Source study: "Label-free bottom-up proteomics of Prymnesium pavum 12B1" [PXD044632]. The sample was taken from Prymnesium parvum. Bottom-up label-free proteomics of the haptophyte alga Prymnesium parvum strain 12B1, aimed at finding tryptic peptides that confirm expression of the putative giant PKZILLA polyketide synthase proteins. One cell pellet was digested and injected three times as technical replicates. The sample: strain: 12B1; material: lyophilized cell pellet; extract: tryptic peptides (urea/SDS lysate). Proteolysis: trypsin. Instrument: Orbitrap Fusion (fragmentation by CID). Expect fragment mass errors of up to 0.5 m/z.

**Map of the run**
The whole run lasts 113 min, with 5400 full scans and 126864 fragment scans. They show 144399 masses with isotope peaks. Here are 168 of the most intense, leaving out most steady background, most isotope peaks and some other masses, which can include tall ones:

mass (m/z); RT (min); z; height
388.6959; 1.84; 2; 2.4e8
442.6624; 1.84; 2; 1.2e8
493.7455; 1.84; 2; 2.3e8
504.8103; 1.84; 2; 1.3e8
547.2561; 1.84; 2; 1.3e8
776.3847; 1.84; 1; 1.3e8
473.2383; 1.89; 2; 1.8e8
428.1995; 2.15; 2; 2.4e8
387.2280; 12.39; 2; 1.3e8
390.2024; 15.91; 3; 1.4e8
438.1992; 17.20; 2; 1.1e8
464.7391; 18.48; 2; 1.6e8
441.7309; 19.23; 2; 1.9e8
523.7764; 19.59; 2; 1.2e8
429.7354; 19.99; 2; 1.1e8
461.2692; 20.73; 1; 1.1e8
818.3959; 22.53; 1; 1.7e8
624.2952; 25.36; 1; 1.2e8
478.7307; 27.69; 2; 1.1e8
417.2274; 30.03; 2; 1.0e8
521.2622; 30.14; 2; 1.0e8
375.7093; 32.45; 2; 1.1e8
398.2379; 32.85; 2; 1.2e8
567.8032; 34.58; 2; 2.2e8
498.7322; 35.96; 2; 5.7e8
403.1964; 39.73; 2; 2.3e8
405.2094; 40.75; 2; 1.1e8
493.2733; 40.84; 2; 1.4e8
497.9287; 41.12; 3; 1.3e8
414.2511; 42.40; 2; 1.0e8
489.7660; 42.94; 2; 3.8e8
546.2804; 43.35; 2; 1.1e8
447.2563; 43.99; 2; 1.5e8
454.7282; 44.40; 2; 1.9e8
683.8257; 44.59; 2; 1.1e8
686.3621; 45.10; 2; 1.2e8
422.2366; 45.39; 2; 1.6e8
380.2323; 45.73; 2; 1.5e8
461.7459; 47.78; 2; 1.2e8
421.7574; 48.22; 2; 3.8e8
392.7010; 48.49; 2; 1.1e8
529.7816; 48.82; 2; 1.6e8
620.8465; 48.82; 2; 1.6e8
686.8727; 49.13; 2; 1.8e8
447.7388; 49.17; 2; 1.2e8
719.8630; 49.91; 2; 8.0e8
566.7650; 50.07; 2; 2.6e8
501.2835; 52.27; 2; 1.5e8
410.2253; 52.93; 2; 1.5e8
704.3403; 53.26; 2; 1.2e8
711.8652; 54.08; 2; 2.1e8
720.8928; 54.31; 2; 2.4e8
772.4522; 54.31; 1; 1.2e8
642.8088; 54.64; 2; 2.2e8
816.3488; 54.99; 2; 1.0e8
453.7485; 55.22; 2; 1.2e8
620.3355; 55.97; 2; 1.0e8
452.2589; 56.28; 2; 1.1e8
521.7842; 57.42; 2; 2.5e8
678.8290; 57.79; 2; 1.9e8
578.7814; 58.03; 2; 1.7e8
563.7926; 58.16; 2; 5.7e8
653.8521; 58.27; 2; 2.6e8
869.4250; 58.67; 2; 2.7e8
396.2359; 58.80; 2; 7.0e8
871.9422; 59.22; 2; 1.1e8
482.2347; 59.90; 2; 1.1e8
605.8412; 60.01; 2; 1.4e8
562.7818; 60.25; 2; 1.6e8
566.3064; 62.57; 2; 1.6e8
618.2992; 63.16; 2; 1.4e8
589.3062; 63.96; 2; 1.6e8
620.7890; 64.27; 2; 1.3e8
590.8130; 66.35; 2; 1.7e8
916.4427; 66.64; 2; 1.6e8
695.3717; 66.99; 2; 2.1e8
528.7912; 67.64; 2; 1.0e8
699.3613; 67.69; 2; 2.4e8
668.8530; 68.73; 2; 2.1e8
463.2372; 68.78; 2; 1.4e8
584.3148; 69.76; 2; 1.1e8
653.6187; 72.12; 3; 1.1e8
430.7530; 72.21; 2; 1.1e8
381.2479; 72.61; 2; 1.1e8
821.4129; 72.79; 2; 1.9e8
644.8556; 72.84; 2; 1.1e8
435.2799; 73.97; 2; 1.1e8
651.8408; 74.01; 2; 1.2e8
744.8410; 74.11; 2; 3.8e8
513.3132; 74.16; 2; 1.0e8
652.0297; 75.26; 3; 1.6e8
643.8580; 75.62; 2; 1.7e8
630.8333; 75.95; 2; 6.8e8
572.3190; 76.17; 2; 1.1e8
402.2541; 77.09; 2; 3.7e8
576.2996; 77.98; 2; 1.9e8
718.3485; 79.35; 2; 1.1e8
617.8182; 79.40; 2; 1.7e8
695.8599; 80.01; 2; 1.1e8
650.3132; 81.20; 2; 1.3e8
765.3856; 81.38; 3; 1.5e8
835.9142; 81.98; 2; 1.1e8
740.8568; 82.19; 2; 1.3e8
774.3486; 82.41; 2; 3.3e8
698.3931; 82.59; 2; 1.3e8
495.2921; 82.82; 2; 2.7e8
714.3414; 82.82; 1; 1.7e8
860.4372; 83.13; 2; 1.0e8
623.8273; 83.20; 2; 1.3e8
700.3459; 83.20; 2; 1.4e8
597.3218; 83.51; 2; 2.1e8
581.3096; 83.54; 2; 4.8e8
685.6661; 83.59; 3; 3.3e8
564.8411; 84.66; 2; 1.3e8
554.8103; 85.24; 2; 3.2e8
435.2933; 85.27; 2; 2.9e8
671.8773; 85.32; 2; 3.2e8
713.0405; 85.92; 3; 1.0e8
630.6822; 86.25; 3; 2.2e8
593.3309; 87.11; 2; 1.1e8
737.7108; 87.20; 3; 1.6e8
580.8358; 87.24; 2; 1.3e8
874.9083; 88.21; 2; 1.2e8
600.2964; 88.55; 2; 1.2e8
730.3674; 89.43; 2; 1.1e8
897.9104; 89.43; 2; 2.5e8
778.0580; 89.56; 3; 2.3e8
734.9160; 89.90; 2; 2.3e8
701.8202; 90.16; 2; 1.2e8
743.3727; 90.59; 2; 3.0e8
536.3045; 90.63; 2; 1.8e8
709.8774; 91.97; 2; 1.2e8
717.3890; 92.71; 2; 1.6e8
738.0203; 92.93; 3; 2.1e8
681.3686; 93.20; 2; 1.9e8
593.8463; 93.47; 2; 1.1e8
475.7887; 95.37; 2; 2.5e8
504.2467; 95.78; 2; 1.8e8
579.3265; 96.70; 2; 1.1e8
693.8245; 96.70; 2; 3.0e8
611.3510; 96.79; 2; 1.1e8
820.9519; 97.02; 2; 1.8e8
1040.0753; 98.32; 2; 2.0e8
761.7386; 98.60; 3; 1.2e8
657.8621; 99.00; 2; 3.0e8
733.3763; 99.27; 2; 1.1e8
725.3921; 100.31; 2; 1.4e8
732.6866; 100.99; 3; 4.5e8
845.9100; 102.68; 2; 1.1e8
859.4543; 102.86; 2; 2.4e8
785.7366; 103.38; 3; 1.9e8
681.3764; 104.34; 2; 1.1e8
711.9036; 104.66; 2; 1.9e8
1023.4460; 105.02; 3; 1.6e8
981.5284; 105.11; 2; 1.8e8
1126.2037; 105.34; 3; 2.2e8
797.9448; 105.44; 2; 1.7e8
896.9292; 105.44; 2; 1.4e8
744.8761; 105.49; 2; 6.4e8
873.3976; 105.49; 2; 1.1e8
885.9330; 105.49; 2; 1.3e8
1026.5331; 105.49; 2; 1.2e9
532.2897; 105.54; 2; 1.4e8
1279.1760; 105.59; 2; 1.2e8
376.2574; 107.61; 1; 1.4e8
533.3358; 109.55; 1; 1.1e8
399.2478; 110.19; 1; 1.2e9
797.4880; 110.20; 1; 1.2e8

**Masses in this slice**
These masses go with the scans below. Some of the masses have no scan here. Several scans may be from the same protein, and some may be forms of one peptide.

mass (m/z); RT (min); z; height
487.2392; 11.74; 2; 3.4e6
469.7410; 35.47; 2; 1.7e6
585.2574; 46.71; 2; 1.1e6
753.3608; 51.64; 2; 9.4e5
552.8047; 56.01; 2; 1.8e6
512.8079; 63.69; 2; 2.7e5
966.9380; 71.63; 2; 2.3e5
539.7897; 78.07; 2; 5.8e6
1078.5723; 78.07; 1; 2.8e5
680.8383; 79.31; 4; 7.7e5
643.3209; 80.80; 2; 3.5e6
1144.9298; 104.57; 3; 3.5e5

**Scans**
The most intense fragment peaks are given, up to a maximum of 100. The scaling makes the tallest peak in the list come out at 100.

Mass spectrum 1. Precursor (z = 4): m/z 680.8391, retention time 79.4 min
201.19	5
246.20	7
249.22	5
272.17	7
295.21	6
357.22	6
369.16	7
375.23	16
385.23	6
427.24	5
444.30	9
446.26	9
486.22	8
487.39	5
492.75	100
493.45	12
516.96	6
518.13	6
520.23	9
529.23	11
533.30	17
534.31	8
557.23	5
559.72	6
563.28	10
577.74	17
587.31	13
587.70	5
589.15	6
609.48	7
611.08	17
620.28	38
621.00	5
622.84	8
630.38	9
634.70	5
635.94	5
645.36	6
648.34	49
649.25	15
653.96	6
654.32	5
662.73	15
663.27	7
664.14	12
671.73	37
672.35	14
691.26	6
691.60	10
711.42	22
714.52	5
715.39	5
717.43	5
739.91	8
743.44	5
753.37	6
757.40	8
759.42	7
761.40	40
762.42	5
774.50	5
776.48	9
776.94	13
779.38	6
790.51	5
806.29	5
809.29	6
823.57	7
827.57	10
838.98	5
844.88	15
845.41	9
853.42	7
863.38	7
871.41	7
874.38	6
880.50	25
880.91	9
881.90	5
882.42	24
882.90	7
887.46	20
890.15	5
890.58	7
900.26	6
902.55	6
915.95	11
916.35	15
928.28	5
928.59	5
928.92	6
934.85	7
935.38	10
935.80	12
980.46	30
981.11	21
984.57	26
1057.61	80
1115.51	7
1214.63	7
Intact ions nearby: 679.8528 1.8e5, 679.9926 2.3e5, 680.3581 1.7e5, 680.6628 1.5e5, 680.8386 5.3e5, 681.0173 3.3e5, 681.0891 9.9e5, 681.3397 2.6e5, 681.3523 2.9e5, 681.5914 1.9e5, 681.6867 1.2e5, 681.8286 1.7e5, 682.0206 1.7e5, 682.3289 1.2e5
Matched peaks: 648.34 = y6; 761.40 = y7; 980.46 = b19²⁺; 880.50 = b17²⁺; 611.08 = b18³⁺; 533.30 = y5; 375.23 = y3; 649.25 = y6 iso1; 844.88 = b16²⁺; 916.35 = b18²⁺; 446.26 = y4; 630.38 = y6-H2O; 890.58 = y8; 246.20 = y2; 863.38 = y17²⁺; 357.22 = y3-H2O; 743.44 = y7-H2O
Candidate peptides:
- SRPVILIDTPGHDDTAAAEIDSAEAR	99%
From: G domain-containing protein (AB1Y20_004717, A0AB34IX16)

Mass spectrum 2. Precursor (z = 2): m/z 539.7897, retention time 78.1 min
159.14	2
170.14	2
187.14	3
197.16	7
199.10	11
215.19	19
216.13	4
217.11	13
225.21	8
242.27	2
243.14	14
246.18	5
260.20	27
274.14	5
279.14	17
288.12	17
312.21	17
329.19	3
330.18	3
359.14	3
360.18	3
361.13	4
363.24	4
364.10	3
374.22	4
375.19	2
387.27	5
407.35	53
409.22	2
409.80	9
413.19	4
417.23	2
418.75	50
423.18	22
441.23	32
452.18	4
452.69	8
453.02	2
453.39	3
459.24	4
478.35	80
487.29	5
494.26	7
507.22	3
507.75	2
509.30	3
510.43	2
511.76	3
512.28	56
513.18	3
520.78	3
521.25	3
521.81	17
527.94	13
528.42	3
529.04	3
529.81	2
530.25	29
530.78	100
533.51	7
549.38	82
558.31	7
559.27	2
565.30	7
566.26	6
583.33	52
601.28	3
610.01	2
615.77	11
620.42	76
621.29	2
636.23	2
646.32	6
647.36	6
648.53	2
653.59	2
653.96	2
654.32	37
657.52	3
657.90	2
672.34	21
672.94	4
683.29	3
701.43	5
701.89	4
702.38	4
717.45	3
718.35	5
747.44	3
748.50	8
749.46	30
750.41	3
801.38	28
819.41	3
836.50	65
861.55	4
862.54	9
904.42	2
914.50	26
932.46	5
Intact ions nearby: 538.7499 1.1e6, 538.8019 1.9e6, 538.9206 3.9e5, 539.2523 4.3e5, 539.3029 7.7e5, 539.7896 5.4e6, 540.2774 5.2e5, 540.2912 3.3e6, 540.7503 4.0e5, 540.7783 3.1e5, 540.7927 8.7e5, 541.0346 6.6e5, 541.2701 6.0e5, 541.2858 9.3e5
Matched peaks: 530.78 = precursor-H2O²⁺; 549.38 = y5; 478.35 = y4; 620.42 = y6; 836.50 = y8; 512.28 = b5-H2O; 407.35 = y3; 583.33 = b6-H2O; 418.75 = y8²⁺; 654.32 = b7-H2O; 441.23 = b4-H2O; 749.46 = y7; 530.25 = b5; 801.38 = b8-H2O; 260.20 = y2; 914.50 = b9-H2O; 672.34 = b7; 215.19 = a2; 312.21 = b3-H2O; 243.14 = b2; 409.80 = y8-H2O²⁺; 225.21 = b2-H2O; 459.24 = b4; 601.28 = b6; 750.41 = y7 iso1; 513.18 = b5-H2O iso1; 621.29 = y6 iso1; 242.27 = y2-H2O
Candidate peptides:
- EISEAAAFLK	99%
From: PX domain-containing protein (AB1Y20_007771, A0AB34IUT6)

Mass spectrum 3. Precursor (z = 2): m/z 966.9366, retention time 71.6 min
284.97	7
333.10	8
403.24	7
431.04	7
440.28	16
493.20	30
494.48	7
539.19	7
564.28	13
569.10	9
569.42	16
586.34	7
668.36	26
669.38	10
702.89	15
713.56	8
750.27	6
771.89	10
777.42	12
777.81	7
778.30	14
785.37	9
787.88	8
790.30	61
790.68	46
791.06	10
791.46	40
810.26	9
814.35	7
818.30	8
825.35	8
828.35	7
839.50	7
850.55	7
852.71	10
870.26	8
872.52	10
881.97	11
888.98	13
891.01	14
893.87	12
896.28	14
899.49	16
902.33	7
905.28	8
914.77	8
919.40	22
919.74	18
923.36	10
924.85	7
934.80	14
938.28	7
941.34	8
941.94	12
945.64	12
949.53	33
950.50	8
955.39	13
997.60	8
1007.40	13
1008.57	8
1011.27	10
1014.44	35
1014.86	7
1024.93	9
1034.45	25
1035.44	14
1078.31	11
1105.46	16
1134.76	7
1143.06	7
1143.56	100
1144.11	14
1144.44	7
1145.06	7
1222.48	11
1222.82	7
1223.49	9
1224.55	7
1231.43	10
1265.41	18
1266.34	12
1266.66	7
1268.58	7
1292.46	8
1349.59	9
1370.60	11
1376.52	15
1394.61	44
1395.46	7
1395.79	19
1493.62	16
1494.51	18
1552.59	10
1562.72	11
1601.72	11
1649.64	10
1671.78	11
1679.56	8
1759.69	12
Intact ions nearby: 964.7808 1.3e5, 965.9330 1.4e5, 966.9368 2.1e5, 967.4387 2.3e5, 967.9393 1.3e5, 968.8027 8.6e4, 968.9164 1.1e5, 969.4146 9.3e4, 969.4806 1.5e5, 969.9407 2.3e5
Matched peaks: 1143.56 = b11; 790.30 = y7; 1394.61 = y12; 1014.44 = b10; 493.20 = y4; 668.36 = b7; 1034.45 = y9; 919.40 = y8; 1494.51 = y13 iso1; 1265.41 = y11; 1105.46 = y10; 1493.62 = y13; 899.49 = b9; 440.28 = b5; 1376.52 = y12-H2O; 1035.44 = y9 iso1; 564.28 = y5; 1266.34 = y11 iso1; 1671.78 = b16; 881.97 = y16²⁺; 669.38 = b7 iso1; 1649.64 = y15; 825.35 = y15²⁺; 333.10 = y3; 787.88 = y14-H2O²⁺; 828.35 = b8; 1395.46 = y12 iso1; 902.33 = y8-NH3
Candidate peptides:
- VALGVVEC(+57.02)ADEPEAC(+57.02)ASR	99%
From: Uncharacterized protein (AB1Y20_015554, A0AB34JXI1)

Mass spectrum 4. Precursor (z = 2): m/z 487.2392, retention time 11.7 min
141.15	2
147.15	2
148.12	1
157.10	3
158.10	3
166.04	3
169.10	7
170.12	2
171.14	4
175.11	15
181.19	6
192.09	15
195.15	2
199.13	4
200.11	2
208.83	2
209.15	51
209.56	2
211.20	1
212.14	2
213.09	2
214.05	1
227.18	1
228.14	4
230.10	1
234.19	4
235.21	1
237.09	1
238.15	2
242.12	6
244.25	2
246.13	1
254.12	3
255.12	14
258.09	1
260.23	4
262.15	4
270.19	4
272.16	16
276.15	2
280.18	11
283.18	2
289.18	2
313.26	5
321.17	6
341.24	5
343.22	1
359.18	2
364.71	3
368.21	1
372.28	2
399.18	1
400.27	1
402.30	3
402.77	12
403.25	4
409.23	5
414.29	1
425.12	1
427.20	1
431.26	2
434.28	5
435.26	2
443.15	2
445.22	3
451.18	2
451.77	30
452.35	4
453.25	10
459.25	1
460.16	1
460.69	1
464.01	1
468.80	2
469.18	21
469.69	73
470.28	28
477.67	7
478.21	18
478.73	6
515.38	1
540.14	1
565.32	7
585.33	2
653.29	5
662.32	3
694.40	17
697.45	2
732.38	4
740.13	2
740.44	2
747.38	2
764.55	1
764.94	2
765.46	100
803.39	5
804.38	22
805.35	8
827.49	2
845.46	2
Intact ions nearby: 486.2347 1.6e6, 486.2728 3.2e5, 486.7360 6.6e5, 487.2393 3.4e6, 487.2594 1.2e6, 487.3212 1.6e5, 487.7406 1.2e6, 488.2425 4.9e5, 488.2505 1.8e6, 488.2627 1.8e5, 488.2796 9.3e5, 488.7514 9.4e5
Matched peaks: 765.46 = y7; 209.15 = b2; 451.77 = y8²⁺; 478.21 = precursor-H2O²⁺; 694.40 = y6; 192.09 = b2-NH3; 280.18 = b3; 565.32 = y5; 321.17 = y3; 181.19 = a2; 409.23 = b4; 653.29 = b6; 434.28 = y4; 234.19 = y2; 262.15 = b3-H2O; 827.49 = b8
Candidate peptides:
- AHAEMLSSK	99%
From: PX domain-containing protein (AB1Y20_007771, A0AB34IUT6)

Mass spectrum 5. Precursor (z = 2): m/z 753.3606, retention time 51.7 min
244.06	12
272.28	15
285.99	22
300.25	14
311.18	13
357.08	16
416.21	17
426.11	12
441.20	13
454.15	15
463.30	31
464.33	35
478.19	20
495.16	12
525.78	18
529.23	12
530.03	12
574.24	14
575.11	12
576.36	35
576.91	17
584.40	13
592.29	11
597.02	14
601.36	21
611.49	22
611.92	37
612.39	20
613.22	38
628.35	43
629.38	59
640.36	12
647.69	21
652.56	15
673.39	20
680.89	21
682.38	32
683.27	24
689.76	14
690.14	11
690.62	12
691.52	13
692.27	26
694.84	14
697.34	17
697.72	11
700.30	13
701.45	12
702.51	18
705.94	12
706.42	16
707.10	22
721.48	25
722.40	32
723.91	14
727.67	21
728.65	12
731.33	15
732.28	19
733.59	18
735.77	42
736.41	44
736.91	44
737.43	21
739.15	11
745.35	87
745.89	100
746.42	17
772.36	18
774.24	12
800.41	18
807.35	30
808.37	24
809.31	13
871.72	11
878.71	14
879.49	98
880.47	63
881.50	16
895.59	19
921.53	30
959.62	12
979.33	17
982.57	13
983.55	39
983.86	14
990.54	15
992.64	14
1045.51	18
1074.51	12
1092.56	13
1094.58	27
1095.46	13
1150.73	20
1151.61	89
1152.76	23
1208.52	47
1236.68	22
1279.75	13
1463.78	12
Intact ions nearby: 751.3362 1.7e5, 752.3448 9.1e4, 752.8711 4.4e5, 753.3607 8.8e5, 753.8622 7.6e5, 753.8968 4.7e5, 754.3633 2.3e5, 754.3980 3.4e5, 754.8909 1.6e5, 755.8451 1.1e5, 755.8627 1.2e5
Matched peaks: none made
Candidate peptides: unassigned

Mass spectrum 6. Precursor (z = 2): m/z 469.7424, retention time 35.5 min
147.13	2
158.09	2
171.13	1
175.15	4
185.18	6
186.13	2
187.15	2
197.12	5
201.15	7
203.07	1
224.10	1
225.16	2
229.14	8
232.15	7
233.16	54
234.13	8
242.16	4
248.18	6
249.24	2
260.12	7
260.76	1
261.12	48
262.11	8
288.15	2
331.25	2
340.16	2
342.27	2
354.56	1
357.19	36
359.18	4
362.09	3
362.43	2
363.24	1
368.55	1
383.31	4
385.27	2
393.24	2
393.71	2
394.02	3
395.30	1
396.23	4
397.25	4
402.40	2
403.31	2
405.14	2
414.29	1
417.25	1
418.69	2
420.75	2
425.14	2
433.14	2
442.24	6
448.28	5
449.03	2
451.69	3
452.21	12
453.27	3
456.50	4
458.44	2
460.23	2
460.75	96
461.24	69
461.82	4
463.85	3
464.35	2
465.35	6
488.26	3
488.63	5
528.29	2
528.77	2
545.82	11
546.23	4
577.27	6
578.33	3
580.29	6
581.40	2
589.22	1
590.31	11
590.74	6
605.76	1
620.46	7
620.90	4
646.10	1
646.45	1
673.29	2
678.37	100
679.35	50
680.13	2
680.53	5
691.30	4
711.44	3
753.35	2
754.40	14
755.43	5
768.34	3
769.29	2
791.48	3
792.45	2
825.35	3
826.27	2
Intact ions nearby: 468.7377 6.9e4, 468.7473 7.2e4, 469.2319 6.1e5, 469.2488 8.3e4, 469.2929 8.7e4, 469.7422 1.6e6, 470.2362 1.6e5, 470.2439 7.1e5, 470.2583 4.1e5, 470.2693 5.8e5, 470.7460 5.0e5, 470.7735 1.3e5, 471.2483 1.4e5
Matched peaks: 678.37 = y6; 460.75 = precursor-H2O²⁺; 233.16 = a2; 679.35 = y6 iso1; 261.12 = b2; 248.18 = y2; 577.27 = y5; 448.28 = y4; 359.18 = y3-H2O; 691.30 = b6; 362.09 = b3; 791.48 = y7; 578.33 = y5 iso1
Candidate peptides:
- FLTEAETK	95%
From: G domain-containing protein (AB1Y20_004717, A0AB34IX16)

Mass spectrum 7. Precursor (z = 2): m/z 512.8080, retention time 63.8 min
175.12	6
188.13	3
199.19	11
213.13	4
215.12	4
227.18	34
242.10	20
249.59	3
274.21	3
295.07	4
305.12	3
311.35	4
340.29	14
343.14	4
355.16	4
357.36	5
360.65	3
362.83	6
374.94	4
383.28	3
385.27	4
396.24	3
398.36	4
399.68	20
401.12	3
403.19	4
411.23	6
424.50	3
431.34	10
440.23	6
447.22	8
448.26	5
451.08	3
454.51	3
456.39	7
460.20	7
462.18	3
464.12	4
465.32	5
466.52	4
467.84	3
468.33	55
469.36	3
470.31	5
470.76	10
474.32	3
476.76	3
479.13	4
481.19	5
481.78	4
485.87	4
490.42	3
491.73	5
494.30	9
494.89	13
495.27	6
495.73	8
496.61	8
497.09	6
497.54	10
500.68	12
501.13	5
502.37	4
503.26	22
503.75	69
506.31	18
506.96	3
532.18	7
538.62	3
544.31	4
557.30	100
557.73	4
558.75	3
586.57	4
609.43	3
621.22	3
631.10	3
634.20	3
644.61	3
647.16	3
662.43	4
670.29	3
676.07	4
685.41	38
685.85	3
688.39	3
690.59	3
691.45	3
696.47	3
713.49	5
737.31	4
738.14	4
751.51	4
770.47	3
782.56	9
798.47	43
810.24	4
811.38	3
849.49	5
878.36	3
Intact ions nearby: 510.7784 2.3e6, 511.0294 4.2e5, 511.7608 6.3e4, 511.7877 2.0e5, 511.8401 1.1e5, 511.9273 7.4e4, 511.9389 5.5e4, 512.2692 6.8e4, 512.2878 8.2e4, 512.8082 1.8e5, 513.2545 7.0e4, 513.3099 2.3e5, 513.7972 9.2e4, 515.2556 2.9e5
Matched peaks: 557.30 = y5; 503.75 = precursor-H2O²⁺; 468.33 = b4; 798.47 = y7; 685.41 = y6; 227.18 = b2; 399.68 = y7²⁺; 340.29 = b3; 199.19 = a2; 175.12 = y1; 385.27 = y3-H2O; 751.51 = b7; 403.19 = y3; 274.21 = y2; 469.36 = b4 iso1
Candidate peptides:
- LLLQPGEVR	99%
From: Endo-1,3(4)-beta-glucanase (AB1Y20_001762, A0AB34K8N5)

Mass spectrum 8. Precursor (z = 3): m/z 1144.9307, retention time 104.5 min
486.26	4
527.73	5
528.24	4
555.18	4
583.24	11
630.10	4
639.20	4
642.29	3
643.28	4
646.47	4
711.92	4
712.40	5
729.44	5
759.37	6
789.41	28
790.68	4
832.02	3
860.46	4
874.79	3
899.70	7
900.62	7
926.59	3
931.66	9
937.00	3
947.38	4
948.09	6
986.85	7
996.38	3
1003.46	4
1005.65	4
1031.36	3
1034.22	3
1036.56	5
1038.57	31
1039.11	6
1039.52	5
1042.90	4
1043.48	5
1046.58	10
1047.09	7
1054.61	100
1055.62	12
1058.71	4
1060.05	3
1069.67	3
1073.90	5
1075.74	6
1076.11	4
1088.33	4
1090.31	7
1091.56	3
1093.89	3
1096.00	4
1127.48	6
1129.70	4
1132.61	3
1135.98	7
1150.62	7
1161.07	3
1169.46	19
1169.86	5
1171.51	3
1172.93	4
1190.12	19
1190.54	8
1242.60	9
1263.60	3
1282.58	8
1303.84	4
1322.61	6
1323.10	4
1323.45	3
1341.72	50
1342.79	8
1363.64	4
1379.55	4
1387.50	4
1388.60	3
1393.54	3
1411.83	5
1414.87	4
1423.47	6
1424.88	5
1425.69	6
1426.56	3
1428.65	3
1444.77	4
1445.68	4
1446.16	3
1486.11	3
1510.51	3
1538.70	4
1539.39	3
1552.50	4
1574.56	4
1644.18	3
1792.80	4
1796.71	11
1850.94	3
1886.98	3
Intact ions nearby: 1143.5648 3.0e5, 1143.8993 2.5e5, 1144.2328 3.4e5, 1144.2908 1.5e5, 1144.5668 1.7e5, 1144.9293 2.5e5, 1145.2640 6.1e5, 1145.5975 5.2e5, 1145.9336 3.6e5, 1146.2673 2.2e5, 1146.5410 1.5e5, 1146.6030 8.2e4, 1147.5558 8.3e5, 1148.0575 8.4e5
Matched peaks: 1054.61 = y11; 1341.72 = b12; 789.41 = y8; 1169.46 = y12; 1190.12 = b23²⁺; 1055.62 = y11 iso1; 583.24 = b5; 1046.58 = y22²⁺; 1242.60 = b11; 1342.79 = b12 iso1; 1282.58 = y13; 1425.69 = y29²⁺; 860.46 = y9; 1096.00 = y23²⁺; 1076.11 = b21²⁺; 1850.94 = b17; 1132.61 = b22²⁺
Candidate peptides:
- IKEVIPSC(+57.02)DVTVPVLSIGGGELDPPAPSAQSATK	90%
From: G domain-containing protein (AB1Y20_004717, A0AB34IX16)

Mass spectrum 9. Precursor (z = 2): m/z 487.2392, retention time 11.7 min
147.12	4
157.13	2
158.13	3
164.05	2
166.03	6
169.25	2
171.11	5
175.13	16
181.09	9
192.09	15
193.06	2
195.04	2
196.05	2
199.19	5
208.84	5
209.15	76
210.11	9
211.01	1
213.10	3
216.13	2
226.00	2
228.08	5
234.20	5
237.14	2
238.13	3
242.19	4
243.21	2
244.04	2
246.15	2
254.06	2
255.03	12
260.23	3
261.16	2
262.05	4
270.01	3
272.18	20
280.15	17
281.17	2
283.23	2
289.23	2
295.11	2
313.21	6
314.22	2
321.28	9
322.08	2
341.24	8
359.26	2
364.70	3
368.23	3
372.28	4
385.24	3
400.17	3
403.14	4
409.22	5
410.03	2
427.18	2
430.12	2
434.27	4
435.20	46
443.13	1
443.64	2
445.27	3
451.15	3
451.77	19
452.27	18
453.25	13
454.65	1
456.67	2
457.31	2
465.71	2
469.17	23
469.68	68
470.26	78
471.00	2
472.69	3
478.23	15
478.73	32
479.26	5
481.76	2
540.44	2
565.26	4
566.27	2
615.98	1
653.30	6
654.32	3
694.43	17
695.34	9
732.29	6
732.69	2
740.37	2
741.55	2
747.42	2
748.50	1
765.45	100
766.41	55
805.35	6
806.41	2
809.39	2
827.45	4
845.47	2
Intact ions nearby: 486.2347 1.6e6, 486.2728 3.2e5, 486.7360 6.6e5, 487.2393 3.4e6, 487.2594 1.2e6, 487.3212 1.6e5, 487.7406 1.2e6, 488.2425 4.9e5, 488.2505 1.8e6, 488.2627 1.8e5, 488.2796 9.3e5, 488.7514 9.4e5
Same precursor as scan 4 and at about the same time. Shared peaks include that scan's b8, y2, y3, y4, y5, y6, y7 and y8²⁺.
Matched peaks: 765.45 = y7; 209.15 = b2; 766.41 = y7 iso1; 478.73 = precursor-H2O²⁺; 451.77 = y8²⁺; 280.15 = b3; 694.43 = y6; 192.09 = b2-NH3; 321.28 = y3; 695.34 = y6 iso1; 181.09 = a2; 653.30 = b6; 234.20 = y2; 409.22 = b4; 565.26 = y5; 434.27 = y4; 147.12 = y1; 827.45 = b8; 747.42 = y7-H2O; 740.37 = b7; 566.27 = y5 iso1; 410.03 = b4 iso1
Candidate peptides:
- AHAEMLSSK	99%
From: PX domain-containing protein (AB1Y20_007771, A0AB34IUT6)

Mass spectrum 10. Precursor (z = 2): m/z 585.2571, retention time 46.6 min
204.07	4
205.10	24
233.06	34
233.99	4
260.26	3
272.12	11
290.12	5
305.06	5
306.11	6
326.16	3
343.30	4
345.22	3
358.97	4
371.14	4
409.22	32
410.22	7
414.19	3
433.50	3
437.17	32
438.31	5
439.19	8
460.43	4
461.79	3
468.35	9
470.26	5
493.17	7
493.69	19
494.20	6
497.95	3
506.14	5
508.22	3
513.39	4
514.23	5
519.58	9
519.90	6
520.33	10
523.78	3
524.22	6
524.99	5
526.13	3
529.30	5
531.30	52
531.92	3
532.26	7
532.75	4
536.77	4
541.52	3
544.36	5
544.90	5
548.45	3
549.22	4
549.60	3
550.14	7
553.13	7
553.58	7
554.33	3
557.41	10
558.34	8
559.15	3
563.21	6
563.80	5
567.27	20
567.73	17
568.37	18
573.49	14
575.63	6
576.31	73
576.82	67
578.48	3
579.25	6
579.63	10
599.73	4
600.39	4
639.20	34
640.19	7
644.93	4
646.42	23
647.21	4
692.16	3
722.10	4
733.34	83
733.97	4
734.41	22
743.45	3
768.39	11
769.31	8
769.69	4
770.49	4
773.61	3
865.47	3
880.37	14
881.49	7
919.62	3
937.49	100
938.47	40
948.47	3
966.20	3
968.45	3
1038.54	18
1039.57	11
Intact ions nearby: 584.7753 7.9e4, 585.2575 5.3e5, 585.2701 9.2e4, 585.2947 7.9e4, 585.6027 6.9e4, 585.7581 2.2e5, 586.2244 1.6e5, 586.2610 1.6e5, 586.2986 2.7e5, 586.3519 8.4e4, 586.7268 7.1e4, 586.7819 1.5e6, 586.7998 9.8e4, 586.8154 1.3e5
Matched peaks: 937.49 = y9; 733.34 = y7; 576.31 = precursor-H2O²⁺; 531.30 = y5; 938.47 = y9 iso1; 639.20 = b6; 233.06 = b2; 437.17 = b4; 409.22 = a4; 205.10 = a2; 646.42 = y6; 1038.54 = y10; 880.37 = y8; 272.12 = b3-H2O; 1039.57 = y10 iso1; 640.19 = b6 iso1; 881.49 = y8 iso1; 524.22 = b5; 438.31 = b4 iso1; 514.23 = y5-NH3; 290.12 = b3; 204.07 = y2; 948.47 = b9-H2O
Candidate peptides:
- MTGFSDPETGK	99%
From: PX domain-containing protein (AB1Y20_007771, A0AB34IUT6)

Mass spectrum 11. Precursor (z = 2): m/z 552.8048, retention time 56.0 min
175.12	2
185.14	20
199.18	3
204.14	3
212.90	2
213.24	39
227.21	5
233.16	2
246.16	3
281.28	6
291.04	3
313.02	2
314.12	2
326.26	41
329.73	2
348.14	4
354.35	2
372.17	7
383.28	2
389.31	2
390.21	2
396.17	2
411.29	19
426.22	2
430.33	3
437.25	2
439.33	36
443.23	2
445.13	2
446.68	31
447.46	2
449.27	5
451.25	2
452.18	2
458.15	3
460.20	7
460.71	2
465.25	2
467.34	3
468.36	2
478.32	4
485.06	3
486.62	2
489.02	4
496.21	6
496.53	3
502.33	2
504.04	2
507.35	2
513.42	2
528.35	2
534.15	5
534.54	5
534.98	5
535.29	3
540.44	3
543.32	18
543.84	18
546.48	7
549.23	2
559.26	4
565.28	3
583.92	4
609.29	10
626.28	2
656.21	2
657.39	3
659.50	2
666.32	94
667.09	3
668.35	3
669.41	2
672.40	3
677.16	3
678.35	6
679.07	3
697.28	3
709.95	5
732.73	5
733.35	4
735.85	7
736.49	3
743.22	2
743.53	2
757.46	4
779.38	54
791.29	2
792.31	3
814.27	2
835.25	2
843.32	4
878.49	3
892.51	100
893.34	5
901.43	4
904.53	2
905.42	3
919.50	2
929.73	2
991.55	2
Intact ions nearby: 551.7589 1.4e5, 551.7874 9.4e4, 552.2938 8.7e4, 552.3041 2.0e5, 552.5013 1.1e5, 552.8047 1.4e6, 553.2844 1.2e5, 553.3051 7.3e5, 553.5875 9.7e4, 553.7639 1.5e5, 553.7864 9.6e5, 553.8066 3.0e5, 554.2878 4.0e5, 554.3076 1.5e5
Matched peaks: 892.51 = y9; 666.32 = y7; 779.38 = y8; 326.26 = b3; 213.24 = b2; 439.33 = b4; 446.68 = y9²⁺; 185.14 = a2; 411.29 = a4; 543.32 = precursor-H2O²⁺; 609.29 = y6; 893.34 = y9 iso1; 449.27 = y5; 348.14 = y4; 901.43 = b9; 757.46 = b7; 478.32 = b5-H2O; 204.14 = y2
Candidate peptides:
- IVLIGC(+57.02)TGSGK	99%
From: G domain-containing protein (AB1Y20_004717, A0AB34IX16)

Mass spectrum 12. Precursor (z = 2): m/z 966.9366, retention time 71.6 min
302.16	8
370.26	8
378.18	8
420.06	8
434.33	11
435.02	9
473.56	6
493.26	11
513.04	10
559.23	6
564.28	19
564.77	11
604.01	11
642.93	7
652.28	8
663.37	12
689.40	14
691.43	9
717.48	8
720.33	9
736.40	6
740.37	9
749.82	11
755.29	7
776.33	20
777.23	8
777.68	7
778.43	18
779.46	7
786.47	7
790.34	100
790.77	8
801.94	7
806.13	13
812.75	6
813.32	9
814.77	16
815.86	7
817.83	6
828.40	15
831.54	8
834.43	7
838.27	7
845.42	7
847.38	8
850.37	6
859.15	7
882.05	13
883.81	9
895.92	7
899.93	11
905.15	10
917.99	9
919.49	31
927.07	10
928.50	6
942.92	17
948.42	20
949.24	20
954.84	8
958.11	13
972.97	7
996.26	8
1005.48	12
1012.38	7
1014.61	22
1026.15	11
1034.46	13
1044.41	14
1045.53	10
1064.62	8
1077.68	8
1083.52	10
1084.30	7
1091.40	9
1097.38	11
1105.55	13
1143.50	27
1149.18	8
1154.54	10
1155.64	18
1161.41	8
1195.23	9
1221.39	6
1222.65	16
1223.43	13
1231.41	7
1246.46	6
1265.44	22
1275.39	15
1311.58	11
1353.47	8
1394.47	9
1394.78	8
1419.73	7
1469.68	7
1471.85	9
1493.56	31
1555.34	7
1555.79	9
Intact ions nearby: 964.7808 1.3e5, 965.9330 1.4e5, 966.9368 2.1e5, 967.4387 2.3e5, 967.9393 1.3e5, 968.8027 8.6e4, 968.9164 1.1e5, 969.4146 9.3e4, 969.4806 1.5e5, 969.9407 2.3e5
The same precursor as scan 3 and at about the same time. The peaks in common include scan 3's y7, y8, y9, y10, y11, y12, y13 and y16²⁺.
Matched peaks: 790.34 = y7; 919.49 = y8; 1493.56 = y13; 1143.50 = b11; 1265.44 = y11; 1014.61 = b10; 564.28 = y5; 1222.65 = b12-H2O; 828.40 = b8; 1105.55 = y10; 882.05 = y16²⁺; 958.11 = precursor-H2O²⁺; 1034.46 = y9; 493.26 = y4; 1394.47 = y12
Candidate peptides:
- VALGVVEC(+57.02)ADEPEAC(+57.02)ASR	99%
From: Uncharacterized protein (AB1Y20_015554, A0AB34JXI1)

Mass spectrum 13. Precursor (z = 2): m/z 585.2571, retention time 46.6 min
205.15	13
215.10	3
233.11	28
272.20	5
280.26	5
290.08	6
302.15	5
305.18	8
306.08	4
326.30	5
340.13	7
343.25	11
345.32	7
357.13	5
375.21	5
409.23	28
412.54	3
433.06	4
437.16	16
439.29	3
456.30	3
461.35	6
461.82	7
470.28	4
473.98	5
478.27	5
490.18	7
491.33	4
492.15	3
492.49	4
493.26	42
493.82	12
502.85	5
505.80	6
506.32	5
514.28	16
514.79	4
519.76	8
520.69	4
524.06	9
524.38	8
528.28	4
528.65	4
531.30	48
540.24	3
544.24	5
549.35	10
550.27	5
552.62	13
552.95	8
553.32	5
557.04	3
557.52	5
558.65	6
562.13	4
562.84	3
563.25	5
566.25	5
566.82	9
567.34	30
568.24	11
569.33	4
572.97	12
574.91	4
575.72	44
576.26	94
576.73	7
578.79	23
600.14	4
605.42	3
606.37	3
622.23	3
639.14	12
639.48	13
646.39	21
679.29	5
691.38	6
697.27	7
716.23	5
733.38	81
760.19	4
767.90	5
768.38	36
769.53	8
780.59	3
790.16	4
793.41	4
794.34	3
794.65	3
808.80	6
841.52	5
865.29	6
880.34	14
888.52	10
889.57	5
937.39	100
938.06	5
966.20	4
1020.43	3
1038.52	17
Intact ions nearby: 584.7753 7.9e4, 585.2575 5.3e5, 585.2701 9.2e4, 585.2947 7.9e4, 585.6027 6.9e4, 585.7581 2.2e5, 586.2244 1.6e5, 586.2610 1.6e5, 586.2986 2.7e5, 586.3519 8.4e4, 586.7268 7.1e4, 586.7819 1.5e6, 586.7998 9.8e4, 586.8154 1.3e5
The same precursor as scan 10 and at about the same time. Recurring here: scan 10's b5, b6, y5, y6, y7, y8, y9 and y10.
Matched peaks: 937.39 = y9; 576.26 = precursor-H2O²⁺; 733.38 = y7; 531.30 = y5; 233.11 = b2; 409.23 = a4; 646.39 = y6; 1038.52 = y10; 437.16 = b4; 514.28 = y5-NH3; 880.34 = y8; 639.48 = b6; 205.15 = a2; 524.06 = b5; 305.18 = y3; 519.76 = y10²⁺; 290.08 = b3; 865.29 = b8; 506.32 = b5-H2O; 272.20 = b3-H2O; 215.10 = b2-H2O
Candidate peptides:
- MTGFSDPETGK	99%
From: PX domain-containing protein (AB1Y20_007771, A0AB34IUT6)

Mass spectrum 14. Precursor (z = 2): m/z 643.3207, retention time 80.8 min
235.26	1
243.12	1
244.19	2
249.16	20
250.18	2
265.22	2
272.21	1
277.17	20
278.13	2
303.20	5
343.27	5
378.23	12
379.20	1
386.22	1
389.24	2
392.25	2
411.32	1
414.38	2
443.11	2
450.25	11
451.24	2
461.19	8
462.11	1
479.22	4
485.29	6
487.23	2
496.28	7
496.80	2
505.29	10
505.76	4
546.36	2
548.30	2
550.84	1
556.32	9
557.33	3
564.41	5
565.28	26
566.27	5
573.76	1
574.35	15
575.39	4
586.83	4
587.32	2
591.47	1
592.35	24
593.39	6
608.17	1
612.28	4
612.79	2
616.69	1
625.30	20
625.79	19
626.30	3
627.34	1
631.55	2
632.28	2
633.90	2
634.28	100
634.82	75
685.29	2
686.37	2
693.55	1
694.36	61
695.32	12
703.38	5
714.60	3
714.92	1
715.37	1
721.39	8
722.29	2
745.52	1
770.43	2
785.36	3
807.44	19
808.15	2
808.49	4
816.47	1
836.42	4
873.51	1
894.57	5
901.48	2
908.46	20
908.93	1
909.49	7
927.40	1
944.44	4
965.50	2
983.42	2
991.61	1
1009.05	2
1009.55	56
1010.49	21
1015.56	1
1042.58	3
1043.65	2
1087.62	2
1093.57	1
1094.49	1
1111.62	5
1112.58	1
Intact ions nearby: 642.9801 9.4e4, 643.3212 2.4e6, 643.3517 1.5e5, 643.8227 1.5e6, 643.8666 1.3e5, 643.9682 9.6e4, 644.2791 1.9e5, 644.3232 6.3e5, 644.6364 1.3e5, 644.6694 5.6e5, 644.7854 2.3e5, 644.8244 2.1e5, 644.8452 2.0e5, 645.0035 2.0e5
Matched peaks: 634.28 = precursor-H2O²⁺; 694.36 = y5; 1009.55 = y8; 565.28 = y4; 592.35 = b5; 1010.49 = y8 iso1; 908.46 = y7; 249.16 = a2; 277.17 = b2; 807.44 = y6; 574.35 = b5-H2O; 695.32 = y5 iso1; 378.23 = b3; 450.25 = y3; 505.29 = y8²⁺; 721.39 = b6; 461.19 = b4-H2O; 593.39 = b5 iso1; 566.27 = y4 iso1; 703.38 = b6-H2O; 303.20 = y2; 1111.62 = b9; 564.41 = a5; 479.22 = b4; 836.42 = b7; 586.83 = y9²⁺; 575.39 = b5-H2O iso1; 965.50 = b8-H2O; 983.42 = b8; 722.29 = b6 iso1; 462.11 = b4-H2O iso1; 1112.58 = b9 iso1; 379.20 = b3 iso1
Candidate peptides:
- LYTTLEDFQR	99%
From: G domain-containing protein (AB1Y20_004717, A0AB34IX16)

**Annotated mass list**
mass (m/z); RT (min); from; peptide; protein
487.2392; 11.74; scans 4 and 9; AHAEMLSSK; PX domain-containing protein (A0AB34IUT6)
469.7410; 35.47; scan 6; FLTEAETK; G domain-containing protein (A0AB34IX16)
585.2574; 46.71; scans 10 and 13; MTGFSDPETGK; PX domain-containing protein (A0AB34IUT6)
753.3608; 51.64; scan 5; no label; -
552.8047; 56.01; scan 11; IVLIGC(+57.02)TGSGK; G domain-containing protein (A0AB34IX16)
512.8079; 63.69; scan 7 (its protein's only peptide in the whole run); LLLQPGEVR; Endo-1,3(4)-beta-glucanase (A0AB34K8N5) (rests on one peptide)
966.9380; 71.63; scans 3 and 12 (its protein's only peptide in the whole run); VALGVVEC(+57.02)ADEPEAC(+57.02)ASR; Uncharacterized protein (A0AB34JXI1) (rests on one peptide)
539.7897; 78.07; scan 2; EISEAAAFLK; PX domain-containing protein (A0AB34IUT6)
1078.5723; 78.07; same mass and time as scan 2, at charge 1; EISEAAAFLK; PX domain-containing protein (A0AB34IUT6)
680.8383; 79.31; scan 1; SRPVILIDTPGHDDTAAAEIDSAEAR; G domain-containing protein (A0AB34IX16)
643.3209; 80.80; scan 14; LYTTLEDFQR; G domain-containing protein (A0AB34IX16)
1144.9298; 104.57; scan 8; IKEVIPSC(+57.02)DVTVPVLSIGGGELDPPAPSAQSATK; G domain-containing protein (A0AB34IX16)

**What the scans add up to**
- Scans 1, 6, 8, 11 and 14: 5 peptides of G domain-containing protein (AB1Y20_004717, A0AB34IX16). These scans cover residues 66-75, 83-93, 154-179, 271-304 and 437-444 of its 472 residues.
- Scans 2, 4, 9, 10 and 13: 3 peptides of PX domain-containing protein (AB1Y20_007771, A0AB34IUT6). These scans cover residues 327-335, 373-382 and 445-455 of its 525 residues.